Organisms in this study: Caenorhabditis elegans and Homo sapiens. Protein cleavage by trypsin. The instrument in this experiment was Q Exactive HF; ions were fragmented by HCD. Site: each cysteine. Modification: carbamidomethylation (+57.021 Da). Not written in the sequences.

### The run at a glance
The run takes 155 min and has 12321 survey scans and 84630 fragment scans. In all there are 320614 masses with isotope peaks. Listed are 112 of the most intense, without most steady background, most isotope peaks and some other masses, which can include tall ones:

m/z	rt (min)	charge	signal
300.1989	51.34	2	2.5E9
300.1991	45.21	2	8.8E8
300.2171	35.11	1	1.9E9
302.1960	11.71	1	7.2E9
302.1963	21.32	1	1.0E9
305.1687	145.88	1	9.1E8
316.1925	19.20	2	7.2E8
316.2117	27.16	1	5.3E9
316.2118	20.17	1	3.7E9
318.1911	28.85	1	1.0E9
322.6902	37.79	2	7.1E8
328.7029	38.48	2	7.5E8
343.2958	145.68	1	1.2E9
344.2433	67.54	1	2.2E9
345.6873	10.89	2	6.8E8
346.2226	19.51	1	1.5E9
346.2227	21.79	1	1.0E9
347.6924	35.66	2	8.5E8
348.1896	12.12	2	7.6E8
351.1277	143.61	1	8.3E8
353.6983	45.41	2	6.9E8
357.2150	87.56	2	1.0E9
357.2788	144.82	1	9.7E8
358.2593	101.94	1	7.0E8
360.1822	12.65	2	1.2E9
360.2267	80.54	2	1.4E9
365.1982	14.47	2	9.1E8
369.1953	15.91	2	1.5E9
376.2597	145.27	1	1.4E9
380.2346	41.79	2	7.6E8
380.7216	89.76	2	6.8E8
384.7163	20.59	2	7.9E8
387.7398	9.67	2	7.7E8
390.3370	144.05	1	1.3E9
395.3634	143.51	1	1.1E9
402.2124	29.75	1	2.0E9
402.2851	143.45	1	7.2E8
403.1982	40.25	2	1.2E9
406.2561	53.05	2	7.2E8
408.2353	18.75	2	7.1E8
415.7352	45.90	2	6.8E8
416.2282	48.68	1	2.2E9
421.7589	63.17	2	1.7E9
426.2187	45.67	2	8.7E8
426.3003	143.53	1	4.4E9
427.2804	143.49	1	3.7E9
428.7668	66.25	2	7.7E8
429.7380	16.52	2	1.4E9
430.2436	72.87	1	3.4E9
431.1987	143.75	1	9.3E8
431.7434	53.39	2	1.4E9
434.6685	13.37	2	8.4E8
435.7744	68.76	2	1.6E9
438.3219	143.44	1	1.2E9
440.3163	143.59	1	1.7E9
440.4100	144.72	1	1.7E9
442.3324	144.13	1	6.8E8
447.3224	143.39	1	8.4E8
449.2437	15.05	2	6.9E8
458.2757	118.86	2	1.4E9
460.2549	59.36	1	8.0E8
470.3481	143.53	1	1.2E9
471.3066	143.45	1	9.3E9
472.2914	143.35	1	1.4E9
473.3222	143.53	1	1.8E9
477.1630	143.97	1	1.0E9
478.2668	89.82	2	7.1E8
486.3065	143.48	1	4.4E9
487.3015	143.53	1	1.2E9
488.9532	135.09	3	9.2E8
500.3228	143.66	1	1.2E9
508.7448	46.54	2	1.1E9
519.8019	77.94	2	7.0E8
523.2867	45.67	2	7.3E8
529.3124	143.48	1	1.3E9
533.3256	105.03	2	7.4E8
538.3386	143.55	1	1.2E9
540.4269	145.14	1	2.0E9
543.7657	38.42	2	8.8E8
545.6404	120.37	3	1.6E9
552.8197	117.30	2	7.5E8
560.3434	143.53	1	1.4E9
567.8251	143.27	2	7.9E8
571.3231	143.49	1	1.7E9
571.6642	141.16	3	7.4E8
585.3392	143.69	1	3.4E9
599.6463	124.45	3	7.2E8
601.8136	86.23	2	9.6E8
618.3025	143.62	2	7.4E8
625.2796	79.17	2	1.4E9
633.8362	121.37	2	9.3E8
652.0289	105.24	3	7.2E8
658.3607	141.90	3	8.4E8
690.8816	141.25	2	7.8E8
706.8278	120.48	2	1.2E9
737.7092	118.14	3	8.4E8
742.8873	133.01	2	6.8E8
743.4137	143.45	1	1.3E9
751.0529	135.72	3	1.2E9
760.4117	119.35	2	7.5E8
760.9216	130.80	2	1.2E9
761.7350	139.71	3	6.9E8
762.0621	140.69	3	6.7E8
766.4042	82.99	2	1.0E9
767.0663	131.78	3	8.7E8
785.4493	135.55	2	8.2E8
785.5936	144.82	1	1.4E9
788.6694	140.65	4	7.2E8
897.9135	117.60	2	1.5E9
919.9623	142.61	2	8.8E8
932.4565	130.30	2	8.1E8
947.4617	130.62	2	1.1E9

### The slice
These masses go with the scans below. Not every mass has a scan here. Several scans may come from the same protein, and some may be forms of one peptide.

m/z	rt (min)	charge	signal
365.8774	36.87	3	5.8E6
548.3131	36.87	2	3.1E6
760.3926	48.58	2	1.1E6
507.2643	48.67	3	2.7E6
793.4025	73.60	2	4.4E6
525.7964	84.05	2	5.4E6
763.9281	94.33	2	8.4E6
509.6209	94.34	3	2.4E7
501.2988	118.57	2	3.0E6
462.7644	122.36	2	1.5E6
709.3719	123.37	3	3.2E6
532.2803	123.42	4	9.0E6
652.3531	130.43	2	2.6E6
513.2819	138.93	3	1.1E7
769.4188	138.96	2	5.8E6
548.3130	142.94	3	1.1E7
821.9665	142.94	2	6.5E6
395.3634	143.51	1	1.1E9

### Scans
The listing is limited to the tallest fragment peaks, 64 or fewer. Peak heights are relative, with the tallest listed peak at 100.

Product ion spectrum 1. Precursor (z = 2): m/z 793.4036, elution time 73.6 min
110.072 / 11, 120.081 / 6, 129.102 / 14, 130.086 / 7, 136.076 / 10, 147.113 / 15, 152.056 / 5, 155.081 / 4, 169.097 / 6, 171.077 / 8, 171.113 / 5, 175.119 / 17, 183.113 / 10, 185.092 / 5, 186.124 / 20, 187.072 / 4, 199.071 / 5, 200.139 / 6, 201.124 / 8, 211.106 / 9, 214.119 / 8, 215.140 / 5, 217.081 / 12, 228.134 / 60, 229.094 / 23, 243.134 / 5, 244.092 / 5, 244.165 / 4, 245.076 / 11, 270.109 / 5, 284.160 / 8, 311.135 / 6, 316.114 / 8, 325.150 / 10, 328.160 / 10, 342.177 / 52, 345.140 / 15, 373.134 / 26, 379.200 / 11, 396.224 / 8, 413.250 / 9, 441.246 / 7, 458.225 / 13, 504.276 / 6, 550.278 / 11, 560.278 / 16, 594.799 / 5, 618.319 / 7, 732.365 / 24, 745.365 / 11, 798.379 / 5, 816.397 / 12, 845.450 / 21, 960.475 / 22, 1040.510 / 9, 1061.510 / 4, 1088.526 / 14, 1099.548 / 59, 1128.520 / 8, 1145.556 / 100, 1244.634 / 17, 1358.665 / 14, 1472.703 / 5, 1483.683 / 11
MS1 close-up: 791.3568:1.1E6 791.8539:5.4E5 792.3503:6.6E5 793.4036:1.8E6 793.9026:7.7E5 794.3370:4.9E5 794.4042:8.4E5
Shortlist:
1) INNVGQDINNRLES (0.99)
From: Slit-like 3 protein (CELE_Y53H1B.2, G5EDV7)
Matched peaks: internal NV-CO = 186.12, a2 = 200.14, b2-NH3 = 211.11, internal NV = 214.12, internal LE-CO = 215.14, y2-H2O = 217.08, b2 = 228.13, internal NN = 229.09, internal LE = 243.13, internal QD = 244.09, b3-NH3 = 325.15, internal NNV = 328.16, b3 = 342.18, a4 = 413.25, b4 = 441.25, y4 = 504.28, y5 = 618.32, y6 = 732.37, y7 = 845.45, y8 = 960.48, y9 = 1088.53, y10-NH3 = 1128.52, y10 = 1145.56, y11 = 1244.63, y12 = 1358.67, y13 = 1472.70

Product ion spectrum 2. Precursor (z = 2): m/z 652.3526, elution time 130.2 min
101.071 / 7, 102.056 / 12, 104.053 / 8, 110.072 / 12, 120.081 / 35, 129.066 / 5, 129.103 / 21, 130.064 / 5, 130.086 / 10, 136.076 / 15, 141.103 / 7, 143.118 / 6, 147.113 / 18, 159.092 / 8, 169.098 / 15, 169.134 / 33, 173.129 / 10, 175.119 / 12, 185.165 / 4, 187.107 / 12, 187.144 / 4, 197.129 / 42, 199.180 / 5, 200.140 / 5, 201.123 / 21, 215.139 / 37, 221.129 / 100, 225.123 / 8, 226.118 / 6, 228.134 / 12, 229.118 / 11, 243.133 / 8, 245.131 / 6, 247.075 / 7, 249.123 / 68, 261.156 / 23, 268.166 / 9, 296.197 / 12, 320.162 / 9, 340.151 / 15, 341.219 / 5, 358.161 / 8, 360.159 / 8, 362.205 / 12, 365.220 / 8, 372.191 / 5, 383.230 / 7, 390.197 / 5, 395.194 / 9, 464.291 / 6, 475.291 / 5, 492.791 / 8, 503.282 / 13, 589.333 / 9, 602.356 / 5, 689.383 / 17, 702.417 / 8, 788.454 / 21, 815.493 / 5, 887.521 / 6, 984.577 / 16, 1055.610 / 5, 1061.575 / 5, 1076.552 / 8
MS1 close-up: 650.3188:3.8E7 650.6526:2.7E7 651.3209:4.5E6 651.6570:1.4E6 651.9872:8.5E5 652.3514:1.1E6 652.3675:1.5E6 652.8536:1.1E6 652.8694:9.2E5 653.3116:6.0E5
Shortlist:
1) EIDMLINITNK (0.99)
From: SH3 domain-containing protein (cdap-2, Q6A573)
Matched peaks: a1 = 102.06, immonium M = 104.05, y1-H2O = 129.10, y1-NH3 = 130.09, y1 = 147.11, a2 = 215.14, b2-H2O = 225.12, b2 = 243.13, y2 = 261.16, b3-H2O = 340.15, internal LIN = 341.22, b3 = 358.16, internal IDM = 360.16, y3 = 362.21, y4 = 475.29, y5 = 589.33, y6 = 702.42, y7 = 815.49, y9 = 1061.58

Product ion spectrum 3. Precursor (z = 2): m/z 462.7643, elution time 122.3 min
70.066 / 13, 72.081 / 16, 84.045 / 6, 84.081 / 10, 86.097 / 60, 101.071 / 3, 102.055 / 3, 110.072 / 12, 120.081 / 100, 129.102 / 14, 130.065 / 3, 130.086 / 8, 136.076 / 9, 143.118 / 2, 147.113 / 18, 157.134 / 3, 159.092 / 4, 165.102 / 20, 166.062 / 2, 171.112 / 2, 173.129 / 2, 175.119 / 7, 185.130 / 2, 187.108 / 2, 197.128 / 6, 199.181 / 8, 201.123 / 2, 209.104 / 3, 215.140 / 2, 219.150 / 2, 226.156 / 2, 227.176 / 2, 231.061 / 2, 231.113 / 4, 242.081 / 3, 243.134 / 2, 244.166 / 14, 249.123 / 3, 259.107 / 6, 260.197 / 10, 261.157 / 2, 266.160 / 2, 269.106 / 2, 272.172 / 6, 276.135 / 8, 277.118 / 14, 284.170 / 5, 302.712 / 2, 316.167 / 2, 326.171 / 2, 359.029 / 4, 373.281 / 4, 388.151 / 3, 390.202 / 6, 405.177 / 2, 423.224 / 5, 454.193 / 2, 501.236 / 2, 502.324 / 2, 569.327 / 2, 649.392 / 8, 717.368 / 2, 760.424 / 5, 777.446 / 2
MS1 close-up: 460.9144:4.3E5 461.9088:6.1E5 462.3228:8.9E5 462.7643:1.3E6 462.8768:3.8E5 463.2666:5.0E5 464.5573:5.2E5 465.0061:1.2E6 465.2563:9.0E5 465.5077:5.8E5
Shortlist:
1) FQFEILK (0.99)
From: Uncharacterized protein ZK632.2 (ZK632.2, P34648)
Matched peaks: immonium E-H2O = 84.05, immonium K-NH3 = 84.08, immonium L/I = 86.10, immonium Q = 101.07, immonium E = 102.06, immonium F = 120.08, y1-H2O = 129.10, y1-NH3 = 130.09, y1 = 147.11, internal IL-CO = 199.18, internal EI-CO = 215.14, internal IL = 227.18, internal EI = 243.13, internal FE-CO = 249.12, b2-NH3 = 259.11, y2 = 260.20, b2 = 276.14, internal FE = 277.12, y3 = 373.28, internal FEI = 390.20, internal QFE = 405.18, y4 = 502.32, y5 = 649.39, y6-NH3 = 760.42, y6 = 777.45

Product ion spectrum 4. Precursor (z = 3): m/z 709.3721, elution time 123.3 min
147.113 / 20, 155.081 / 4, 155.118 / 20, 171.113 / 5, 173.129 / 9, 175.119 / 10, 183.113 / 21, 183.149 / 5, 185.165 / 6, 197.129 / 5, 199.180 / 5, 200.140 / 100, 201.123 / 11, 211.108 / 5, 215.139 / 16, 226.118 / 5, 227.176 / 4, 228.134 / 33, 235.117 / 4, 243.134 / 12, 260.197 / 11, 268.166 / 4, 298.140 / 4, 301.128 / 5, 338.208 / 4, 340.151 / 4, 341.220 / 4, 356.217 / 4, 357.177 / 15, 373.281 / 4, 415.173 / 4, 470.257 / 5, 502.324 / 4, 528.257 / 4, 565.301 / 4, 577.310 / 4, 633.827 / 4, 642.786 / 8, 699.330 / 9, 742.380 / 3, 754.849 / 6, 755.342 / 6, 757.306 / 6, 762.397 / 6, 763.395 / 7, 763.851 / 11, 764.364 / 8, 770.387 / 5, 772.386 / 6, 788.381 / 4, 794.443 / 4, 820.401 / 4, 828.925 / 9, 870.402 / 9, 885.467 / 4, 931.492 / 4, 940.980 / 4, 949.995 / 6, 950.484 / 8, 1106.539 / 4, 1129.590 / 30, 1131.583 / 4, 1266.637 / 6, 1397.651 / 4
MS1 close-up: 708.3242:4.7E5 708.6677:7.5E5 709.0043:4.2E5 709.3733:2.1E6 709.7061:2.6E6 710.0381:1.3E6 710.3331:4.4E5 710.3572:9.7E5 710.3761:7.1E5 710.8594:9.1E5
Shortlist:
1) NIEILNYHPTHYEELLK (0.99)
From: glucuronosyltransferase (ugt-12, O01614)
Matched peaks: y1 = 147.11, internal IL-CO = 199.18, a2 = 200.14, b2-NH3 = 211.11, internal IE-CO = 215.14, internal IL = 227.18, b2 = 228.13, internal HP = 235.12, internal IE = 243.13, y2 = 260.20, internal YH = 301.13, internal IEI-H2O = 338.21, b3-NH3 = 340.15, internal ILN = 341.22, internal IEI = 356.22, b3 = 357.18, y3 = 373.28, internal NYH = 415.17, b4 = 470.26, y4 = 502.32, internal LNYH = 528.26, y9++ = 565.30, y10++ = 633.83, y12++ = 772.39, y13-NH3++ = 820.40, y13++ = 828.93, y14++ = 885.47, y7 = 931.49, y15-H2O++ = 940.98, y15++ = 950.00, y9 = 1129.59, y10 = 1266.64

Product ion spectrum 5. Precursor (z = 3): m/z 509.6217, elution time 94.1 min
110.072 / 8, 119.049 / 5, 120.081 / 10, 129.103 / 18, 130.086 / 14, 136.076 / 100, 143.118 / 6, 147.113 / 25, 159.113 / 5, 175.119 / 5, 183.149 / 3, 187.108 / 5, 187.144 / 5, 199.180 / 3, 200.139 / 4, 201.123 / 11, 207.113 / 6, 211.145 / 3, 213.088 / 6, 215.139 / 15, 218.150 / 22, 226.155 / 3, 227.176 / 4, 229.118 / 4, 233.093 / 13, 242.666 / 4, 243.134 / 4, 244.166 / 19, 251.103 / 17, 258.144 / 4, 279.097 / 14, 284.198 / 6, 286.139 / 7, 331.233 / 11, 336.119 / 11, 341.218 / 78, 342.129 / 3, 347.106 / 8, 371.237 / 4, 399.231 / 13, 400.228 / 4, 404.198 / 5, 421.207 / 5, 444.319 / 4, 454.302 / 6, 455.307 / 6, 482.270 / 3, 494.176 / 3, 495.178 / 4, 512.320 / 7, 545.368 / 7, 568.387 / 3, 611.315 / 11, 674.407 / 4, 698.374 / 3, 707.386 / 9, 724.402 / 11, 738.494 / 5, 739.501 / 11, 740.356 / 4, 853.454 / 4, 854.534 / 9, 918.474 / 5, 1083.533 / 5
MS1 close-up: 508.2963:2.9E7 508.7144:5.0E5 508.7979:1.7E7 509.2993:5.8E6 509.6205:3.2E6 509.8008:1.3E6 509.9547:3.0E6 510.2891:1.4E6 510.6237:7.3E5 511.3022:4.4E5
Shortlist:
1) IERLPDEETLLAK (0.99)
From: Slit-like 3 protein (CELE_Y53H1B.2, G5EDV7)
Matched peaks: y1-H2O = 129.10, y1-NH3 = 130.09, y1 = 147.11, y2-H2O = 200.14, y2-NH3 = 201.12, a2 = 215.14, y2 = 218.15, b2 = 243.13, y3 = 331.23, internal PDE = 342.13, a3 = 371.24, b3 = 399.23, y4 = 444.32, internal RLPD = 482.27, b4 = 512.32, y5 = 545.37, y6 = 674.41, y12-H2O++ = 698.37, y12++ = 707.39, b6 = 724.40, b7 = 853.45, y8 = 918.47, b9 = 1083.53

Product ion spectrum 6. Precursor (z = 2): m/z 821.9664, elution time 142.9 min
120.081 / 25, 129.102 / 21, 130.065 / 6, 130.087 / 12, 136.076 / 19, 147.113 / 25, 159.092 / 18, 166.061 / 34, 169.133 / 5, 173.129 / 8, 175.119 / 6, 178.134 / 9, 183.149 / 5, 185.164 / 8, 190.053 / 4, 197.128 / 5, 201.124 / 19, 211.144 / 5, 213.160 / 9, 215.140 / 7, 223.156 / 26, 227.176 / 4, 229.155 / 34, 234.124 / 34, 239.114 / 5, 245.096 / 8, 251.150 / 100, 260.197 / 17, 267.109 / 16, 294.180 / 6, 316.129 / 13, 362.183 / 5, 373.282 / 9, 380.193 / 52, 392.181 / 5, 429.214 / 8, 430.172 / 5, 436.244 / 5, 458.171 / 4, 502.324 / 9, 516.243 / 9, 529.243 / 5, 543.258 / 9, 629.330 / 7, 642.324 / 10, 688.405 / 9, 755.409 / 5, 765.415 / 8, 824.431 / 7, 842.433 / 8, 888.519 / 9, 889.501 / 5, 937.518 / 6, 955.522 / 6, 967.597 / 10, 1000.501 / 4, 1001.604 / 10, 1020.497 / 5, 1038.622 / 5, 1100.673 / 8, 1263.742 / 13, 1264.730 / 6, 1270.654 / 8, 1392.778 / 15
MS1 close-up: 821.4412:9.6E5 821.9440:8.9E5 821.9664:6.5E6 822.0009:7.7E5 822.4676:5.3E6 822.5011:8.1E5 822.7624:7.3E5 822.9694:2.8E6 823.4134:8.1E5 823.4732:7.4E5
Shortlist:
1) LHEYVLSLWEILK (0.99)
From: Slit-like 3 protein (CELE_Y53H1B.2, G5EDV7)
Matched peaks: y1-H2O = 129.10, y1-NH3 = 130.09, immonium Y = 136.08, y1 = 147.11, immonium W = 159.09, internal LS-CO = 173.13, internal VL-CO = 185.16, internal LS = 201.12, internal VL = 213.16, a2 = 223.16, internal IL = 227.18, internal HE-CO = 239.11, b2 = 251.15, y2 = 260.20, internal HE = 267.11, internal WE = 316.13, b3-H2O = 362.18, y3 = 373.28, b3 = 380.19, internal EYV = 392.18, internal LWE = 429.21, internal HEY = 430.17, y4 = 502.32, internal SLWE = 516.24, internal HEYV = 529.24, b4 = 543.26, b5 = 642.32, y5 = 688.41, b6 = 755.41, y12++ = 765.42, b7-H2O = 824.43, y7 = 888.52, b8-H2O = 937.52, b8 = 955.52, y8 = 1001.60, y9 = 1100.67, y10 = 1263.74, b10 = 1270.65, y11 = 1392.78

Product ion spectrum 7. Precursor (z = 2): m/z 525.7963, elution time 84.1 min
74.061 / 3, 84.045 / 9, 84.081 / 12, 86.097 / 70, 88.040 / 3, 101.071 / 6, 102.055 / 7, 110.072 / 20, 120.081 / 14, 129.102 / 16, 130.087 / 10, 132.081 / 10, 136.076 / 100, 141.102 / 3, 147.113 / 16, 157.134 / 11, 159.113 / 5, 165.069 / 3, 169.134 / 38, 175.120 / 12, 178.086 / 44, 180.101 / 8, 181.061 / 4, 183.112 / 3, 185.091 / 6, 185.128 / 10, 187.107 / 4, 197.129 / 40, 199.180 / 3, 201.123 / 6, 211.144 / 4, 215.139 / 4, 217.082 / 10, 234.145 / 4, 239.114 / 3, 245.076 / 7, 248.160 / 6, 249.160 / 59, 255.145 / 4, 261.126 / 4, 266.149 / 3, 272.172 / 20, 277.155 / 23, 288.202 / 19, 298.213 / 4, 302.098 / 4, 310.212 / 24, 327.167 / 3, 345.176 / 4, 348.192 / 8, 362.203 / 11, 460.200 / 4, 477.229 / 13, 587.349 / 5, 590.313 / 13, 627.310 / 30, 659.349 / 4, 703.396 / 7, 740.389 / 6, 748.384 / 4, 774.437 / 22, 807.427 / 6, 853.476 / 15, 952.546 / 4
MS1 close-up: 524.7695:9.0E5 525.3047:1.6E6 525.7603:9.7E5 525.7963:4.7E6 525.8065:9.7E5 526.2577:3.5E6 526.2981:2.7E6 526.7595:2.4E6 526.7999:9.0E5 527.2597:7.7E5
Shortlist:
1) YLAIIDNTK (0.99)
From: Signal recognition particle subunit SRP68 (srpa-68, Q20822)
Matched peaks: immonium T = 74.06, immonium K-NH3 = 84.08, immonium L/I = 86.10, immonium D = 88.04, y1-H2O = 129.10, y1-NH3 = 130.09, immonium Y = 136.08, y1 = 147.11, internal LA-CO = 157.13, internal LA = 185.13, y2 = 248.16, a2 = 249.16, b2 = 277.16, internal LAI = 298.21, y3-NH3 = 345.18, b3 = 348.19, y3 = 362.20, y4-NH3 = 460.20, y4 = 477.23, y5 = 590.31, y6 = 703.40, y7 = 774.44

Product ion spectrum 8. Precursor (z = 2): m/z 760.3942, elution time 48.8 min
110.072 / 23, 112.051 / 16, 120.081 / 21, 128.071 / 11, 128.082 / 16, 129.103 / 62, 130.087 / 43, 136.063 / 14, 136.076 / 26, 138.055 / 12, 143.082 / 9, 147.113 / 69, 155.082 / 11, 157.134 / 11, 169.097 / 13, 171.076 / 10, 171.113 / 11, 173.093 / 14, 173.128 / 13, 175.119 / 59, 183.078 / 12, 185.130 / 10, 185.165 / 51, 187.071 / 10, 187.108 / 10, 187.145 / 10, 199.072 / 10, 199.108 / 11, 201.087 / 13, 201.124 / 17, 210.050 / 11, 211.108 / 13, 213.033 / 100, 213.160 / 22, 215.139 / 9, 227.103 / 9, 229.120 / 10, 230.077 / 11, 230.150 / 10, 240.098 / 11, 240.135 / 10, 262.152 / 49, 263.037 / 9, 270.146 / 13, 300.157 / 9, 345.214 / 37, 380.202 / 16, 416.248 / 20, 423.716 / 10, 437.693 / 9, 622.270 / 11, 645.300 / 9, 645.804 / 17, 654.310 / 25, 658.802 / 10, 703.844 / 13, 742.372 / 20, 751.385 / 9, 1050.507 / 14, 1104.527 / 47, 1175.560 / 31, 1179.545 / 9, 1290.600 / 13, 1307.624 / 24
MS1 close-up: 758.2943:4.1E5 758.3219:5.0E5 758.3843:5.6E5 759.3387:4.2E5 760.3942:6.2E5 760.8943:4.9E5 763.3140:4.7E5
Shortlist:
1) IVQESERFDAPTK (0.99)
From: Signal recognition particle subunit SRP68 (srpa-68, Q20822)
Matched peaks: immonium F = 120.08, y1-H2O = 129.10, y1-NH3 = 130.09, y1 = 147.11, a2 = 185.17, b2 = 213.16, y2-H2O = 230.15, internal APT = 270.15, y3 = 345.21, y4 = 416.25, y11-H2O++ = 645.30, y11-NH3++ = 645.80, y11++ = 654.31, y12++ = 703.84, precursor-H2O++ = 751.39, y9 = 1050.51, b9 = 1104.53, b10 = 1175.56, y10 = 1179.55, y11-NH3 = 1290.60, y11 = 1307.62

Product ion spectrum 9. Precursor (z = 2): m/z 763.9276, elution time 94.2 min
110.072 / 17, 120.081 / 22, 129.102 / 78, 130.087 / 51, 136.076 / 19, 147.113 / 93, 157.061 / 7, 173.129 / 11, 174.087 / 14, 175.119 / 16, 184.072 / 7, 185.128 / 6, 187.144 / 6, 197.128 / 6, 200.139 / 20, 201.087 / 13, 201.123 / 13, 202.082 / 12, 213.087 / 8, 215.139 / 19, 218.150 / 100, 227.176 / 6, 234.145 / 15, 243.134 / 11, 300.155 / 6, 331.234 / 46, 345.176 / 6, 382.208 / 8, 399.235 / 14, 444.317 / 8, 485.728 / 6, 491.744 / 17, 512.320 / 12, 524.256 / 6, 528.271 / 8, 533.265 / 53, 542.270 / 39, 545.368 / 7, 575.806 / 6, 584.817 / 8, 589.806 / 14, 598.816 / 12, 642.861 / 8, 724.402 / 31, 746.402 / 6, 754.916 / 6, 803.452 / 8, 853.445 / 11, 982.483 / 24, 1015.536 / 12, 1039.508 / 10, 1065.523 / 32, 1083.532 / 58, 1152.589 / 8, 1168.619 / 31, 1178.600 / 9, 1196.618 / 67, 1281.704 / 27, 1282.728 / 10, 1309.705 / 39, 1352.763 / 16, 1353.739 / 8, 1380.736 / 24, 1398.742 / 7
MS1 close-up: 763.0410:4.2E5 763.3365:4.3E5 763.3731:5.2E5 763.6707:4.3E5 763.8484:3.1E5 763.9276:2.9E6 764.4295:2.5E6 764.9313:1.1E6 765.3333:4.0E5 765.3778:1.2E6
Same neutral mass as scan 5, at another charge and at about the same time. Shared peaks include scan 5's b6, b7, b9, y1, y2, y3, y4 and y5.
Shortlist:
1) IERLPDEETLLAK (0.99)
From: Slit-like 3 protein (CELE_Y53H1B.2, G5EDV7)
Matched peaks: y1-H2O = 129.10, y1-NH3 = 130.09, y1 = 147.11, internal LA = 185.13, y2-H2O = 200.14, y2-NH3 = 201.12, internal PD = 213.09, a2 = 215.14, y2 = 218.15, internal LL = 227.18, b2 = 243.13, y3 = 331.23, b3-NH3 = 382.21, b3 = 399.24, y4 = 444.32, b8++ = 491.74, b4 = 512.32, b9-H2O++ = 533.27, b9++ = 542.27, y5 = 545.37, b10-H2O++ = 589.81, b10++ = 598.82, y11++ = 642.86, b6 = 724.40, precursor-H2O++ = 754.92, y7 = 803.45, b7 = 853.45, b8 = 982.48, y9 = 1015.54, b9-H2O = 1065.52, b9 = 1083.53, a10 = 1168.62, b10-H2O = 1178.60, b10 = 1196.62, a11 = 1281.70, b11 = 1309.71, b12 = 1380.74

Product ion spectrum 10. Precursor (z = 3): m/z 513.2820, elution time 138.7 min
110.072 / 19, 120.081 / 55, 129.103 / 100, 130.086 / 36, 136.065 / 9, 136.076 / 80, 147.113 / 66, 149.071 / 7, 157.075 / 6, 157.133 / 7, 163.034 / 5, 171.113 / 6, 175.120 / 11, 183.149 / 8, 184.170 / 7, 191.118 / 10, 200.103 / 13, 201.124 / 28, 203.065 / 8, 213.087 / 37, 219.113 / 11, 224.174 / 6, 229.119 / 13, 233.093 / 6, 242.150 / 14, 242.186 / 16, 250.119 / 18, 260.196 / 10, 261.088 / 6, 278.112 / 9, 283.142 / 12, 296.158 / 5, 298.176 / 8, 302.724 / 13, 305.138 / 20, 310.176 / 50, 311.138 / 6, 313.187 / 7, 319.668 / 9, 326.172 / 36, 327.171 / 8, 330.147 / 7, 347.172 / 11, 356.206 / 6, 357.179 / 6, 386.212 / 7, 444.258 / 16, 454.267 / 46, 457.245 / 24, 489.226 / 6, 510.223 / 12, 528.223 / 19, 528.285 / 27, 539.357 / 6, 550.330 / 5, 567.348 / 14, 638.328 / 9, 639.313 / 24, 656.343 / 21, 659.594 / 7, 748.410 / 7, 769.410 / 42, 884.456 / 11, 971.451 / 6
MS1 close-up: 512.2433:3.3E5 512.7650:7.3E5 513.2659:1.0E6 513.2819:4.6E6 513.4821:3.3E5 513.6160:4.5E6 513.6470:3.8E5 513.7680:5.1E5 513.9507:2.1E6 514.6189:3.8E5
Shortlist:
1) KLPDISDLQAFYK (0.99)
From: Probable arginine--tRNA ligase, cytoplasmic (rars-1, Q19825)
Matched peaks: immonium F = 120.08, y1-H2O = 129.10, y1-NH3 = 130.09, immonium Y = 136.08, y1 = 147.11, internal AF-CO = 191.12, internal QA = 200.10, internal IS = 201.12, internal SD = 203.07, internal PD = 213.09, internal AF = 219.11, b2-H2O = 224.17, internal DI = 229.12, internal LQ = 242.15, b2 = 242.19, y2 = 310.18, internal FY = 311.14, internal LQA = 313.19, internal LPD = 326.17, internal QAF = 347.17, internal DLQ = 357.18, b4 = 454.27, y3 = 457.25, y4 = 528.29, a5 = 539.36, b5-NH3 = 550.33, b5 = 567.35, y5-NH3 = 639.31, y5 = 656.34, b7 = 769.41, y7 = 884.46

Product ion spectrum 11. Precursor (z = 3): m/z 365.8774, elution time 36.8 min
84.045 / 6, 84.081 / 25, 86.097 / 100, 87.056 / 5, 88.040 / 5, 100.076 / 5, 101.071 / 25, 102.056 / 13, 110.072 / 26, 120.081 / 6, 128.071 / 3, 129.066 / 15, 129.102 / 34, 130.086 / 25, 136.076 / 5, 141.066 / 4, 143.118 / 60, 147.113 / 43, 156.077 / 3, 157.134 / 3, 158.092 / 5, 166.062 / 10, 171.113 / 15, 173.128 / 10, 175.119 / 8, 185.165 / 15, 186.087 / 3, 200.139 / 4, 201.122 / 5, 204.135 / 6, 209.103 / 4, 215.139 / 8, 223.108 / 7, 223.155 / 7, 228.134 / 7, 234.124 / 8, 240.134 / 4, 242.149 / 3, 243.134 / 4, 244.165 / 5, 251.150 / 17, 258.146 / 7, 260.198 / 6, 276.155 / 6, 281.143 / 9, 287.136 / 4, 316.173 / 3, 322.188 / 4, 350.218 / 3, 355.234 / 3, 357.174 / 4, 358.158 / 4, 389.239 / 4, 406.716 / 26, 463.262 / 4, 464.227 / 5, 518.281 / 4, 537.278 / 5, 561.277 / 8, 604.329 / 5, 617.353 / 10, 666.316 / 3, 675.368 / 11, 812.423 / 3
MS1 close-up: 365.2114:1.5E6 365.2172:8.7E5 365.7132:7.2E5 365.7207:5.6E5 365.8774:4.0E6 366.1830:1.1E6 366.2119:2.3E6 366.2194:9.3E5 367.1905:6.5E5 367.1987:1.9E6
Shortlist:
1) AVLHATNLEK (0.99)
From: Signal recognition particle subunit SRP68 (srpa-68, Q20822)
Matched peaks: immonium E-H2O = 84.05, immonium K-NH3 = 84.08, immonium L/I = 86.10, immonium N = 87.06, immonium E = 102.06, immonium H = 110.07, y1-H2O = 129.10, y1-NH3 = 130.09, a2 = 143.12, y1 = 147.11, b2 = 171.11, internal NL-CO = 200.14, internal HA = 209.10, internal LE-CO = 215.14, internal LH-CO = 223.16, internal NL = 228.13, internal LE = 243.13, internal LH = 251.15, y2-H2O = 258.15, y2 = 276.16, internal ATN = 287.14, internal LHA = 322.19, internal VLH = 350.22, internal NLE = 357.17, y3 = 389.24, y7++ = 406.72, y8++ = 463.26, y5 = 604.33, y6 = 675.37, y7 = 812.42

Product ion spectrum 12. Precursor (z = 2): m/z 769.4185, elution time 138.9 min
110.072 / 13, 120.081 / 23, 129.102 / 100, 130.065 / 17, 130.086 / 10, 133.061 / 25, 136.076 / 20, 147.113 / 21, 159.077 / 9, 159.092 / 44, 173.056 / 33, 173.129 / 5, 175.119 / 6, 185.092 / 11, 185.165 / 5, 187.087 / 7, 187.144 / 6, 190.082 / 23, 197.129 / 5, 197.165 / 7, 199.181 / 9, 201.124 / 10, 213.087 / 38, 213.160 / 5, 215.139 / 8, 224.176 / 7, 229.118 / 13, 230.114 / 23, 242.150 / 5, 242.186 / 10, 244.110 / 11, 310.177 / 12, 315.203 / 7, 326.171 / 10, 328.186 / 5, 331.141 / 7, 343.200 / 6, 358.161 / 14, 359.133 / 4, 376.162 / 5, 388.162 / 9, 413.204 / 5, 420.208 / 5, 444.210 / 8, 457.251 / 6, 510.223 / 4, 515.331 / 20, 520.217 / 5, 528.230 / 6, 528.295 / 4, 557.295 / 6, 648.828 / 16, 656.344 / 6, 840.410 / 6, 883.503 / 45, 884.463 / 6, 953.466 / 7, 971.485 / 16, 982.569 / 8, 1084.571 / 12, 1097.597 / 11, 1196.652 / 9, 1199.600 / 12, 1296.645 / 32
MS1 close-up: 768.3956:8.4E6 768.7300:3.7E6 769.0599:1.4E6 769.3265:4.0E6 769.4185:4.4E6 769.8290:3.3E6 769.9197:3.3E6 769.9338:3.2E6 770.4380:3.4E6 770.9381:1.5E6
The same neutral mass as scan 10, at another charge and at about the same time. Shared peaks include scan 10's b2, y1, y2, y3, y5 and y7.
Shortlist:
1) KLPDISDLQAFYK (0.99)
From: Probable arginine--tRNA ligase, cytoplasmic (rars-1, Q19825)
Matched peaks: immonium F = 120.08, y1-H2O = 129.10, y1-NH3 = 130.09, immonium Y = 136.08, y1 = 147.11, b2-H2O = 224.18, b2 = 242.19, y2 = 310.18, internal LPD = 326.17, internal PDIS = 413.20, internal SDLQ = 444.21, y3 = 457.25, internal PDISD = 528.23, y11++ = 648.83, y5 = 656.34, y7 = 884.46, y8-H2O = 953.47, y8 = 971.49, y9 = 1084.57, y10 = 1199.60, y11 = 1296.65

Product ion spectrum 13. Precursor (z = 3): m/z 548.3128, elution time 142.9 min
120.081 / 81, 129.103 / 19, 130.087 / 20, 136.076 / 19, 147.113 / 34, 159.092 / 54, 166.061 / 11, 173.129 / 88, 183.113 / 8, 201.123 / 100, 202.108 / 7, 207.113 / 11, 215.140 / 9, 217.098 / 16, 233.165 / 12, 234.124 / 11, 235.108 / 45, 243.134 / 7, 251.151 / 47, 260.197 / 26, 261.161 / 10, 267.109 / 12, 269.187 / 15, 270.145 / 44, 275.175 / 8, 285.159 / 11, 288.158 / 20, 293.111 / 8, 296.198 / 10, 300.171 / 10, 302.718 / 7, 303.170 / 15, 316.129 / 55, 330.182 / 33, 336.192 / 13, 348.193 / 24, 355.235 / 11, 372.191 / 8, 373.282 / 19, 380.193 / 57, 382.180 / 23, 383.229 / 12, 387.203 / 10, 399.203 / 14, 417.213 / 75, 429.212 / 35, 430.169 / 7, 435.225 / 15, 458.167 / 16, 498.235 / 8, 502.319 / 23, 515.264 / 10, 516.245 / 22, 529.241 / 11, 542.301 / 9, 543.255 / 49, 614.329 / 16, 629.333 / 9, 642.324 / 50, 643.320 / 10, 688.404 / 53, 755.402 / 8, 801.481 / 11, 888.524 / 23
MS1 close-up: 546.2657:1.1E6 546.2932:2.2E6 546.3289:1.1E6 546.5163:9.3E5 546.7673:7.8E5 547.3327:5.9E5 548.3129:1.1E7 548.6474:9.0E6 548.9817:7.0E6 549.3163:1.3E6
The same neutral mass as scan 6, in a different charge state and at about the same time. Recurring here: scan 6's b5, b6, y1, y2, y3, y4, y5 and y7.
Shortlist:
1) LHEYVLSLWEILK (0.99)
From: Slit-like 3 protein (CELE_Y53H1B.2, G5EDV7)
Matched peaks: y1-H2O = 129.10, y1-NH3 = 130.09, immonium Y = 136.08, y1 = 147.11, immonium W = 159.09, b2 = 251.15, y2 = 260.20, y5-NH3++ = 336.19, y3 = 373.28, b3 = 380.19, internal SLW = 387.20, internal LWE = 429.21, internal HEY = 430.17, y4 = 502.32, a4 = 515.26, internal SLWE = 516.25, internal HEYV = 529.24, precursor-H2O+++ = 542.30, b4 = 543.26, a5 = 614.33, b5 = 642.32, y5 = 688.40, b6 = 755.40, y6 = 801.48, y7 = 888.52

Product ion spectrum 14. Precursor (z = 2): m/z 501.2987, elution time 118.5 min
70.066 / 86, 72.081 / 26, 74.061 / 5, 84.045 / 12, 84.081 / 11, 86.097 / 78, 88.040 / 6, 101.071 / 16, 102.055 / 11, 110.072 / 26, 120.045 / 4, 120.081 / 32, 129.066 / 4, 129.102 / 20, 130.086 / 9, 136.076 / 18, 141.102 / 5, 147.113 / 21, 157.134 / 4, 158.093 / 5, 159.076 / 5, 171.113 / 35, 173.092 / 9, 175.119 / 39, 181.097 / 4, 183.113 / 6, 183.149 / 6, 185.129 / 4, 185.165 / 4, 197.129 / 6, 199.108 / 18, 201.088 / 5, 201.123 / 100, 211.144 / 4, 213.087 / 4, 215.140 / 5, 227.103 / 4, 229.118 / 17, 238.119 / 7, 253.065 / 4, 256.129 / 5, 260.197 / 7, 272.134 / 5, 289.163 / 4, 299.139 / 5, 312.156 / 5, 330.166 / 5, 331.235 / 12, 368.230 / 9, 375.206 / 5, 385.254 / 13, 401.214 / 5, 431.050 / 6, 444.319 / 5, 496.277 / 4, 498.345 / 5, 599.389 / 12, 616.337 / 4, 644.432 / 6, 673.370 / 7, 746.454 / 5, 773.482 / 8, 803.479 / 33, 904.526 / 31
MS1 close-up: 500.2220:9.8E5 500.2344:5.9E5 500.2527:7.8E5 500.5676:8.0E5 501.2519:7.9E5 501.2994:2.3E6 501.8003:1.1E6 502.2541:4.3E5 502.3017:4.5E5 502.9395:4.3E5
Shortlist:
1) DLETVIALK (0.90)
From: Liprin-beta homolog (hlb-1, Q94071)
Matched peaks: immonium V = 72.08, immonium T = 74.06, immonium E-H2O = 84.05, immonium K-NH3 = 84.08, immonium L/I = 86.10, a1 = 88.04, immonium E = 102.06, y1-H2O = 129.10, y1-NH3 = 130.09, y1 = 147.11, a2 = 201.12, b2 = 229.12, y2 = 260.20, a3 = 330.17, y3 = 331.24, y4 = 444.32, y6 = 644.43, y7 = 773.48

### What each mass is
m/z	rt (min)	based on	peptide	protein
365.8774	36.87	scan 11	AVLHATNLEK	srpa-68
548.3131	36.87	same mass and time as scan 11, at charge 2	AVLHATNLEK	srpa-68
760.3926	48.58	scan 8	IVQESERFDAPTK	srpa-68
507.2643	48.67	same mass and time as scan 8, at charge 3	IVQESERFDAPTK	srpa-68
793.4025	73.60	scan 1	INNVGQDINNRLES	Slit-like 3 protein (G5EDV7)
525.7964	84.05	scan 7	YLAIIDNTK	srpa-68
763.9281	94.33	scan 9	IERLPDEETLLAK	Slit-like 3 protein (G5EDV7)
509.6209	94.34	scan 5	IERLPDEETLLAK	Slit-like 3 protein (G5EDV7)
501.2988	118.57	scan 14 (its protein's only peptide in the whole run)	DLETVIALK	hlb-1 (rests on one peptide)
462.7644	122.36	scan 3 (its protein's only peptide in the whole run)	FQFEILK	ZK632.2 (rests on one peptide)
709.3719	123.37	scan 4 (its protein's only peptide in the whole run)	NIEILNYHPTHYEELLK	ugt-12 (rests on one peptide)
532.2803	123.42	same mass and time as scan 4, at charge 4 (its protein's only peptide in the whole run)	NIEILNYHPTHYEELLK	ugt-12 (rests on one peptide)
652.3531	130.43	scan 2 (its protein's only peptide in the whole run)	EIDMLINITNK	cdap-2 (rests on one peptide)
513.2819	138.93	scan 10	KLPDISDLQAFYK	rars-1
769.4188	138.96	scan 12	KLPDISDLQAFYK	rars-1
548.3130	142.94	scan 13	LHEYVLSLWEILK	Slit-like 3 protein (G5EDV7)
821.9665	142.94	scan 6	LHEYVLSLWEILK	Slit-like 3 protein (G5EDV7)
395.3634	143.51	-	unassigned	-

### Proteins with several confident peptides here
- Scans 1, 5, 6, 9 and 13: 3 peptides of Slit-like 3 protein (CELE_Y53H1B.2, G5EDV7). These scans cover residues 65-77, 142-154 and 180-193 of its 222 residues.
- Scans 7, 8 and 11: 3 peptides of Signal recognition particle subunit SRP68 (srpa-68, Q20822). These scans cover residues 131-153 and 360-368 of its 622 residues.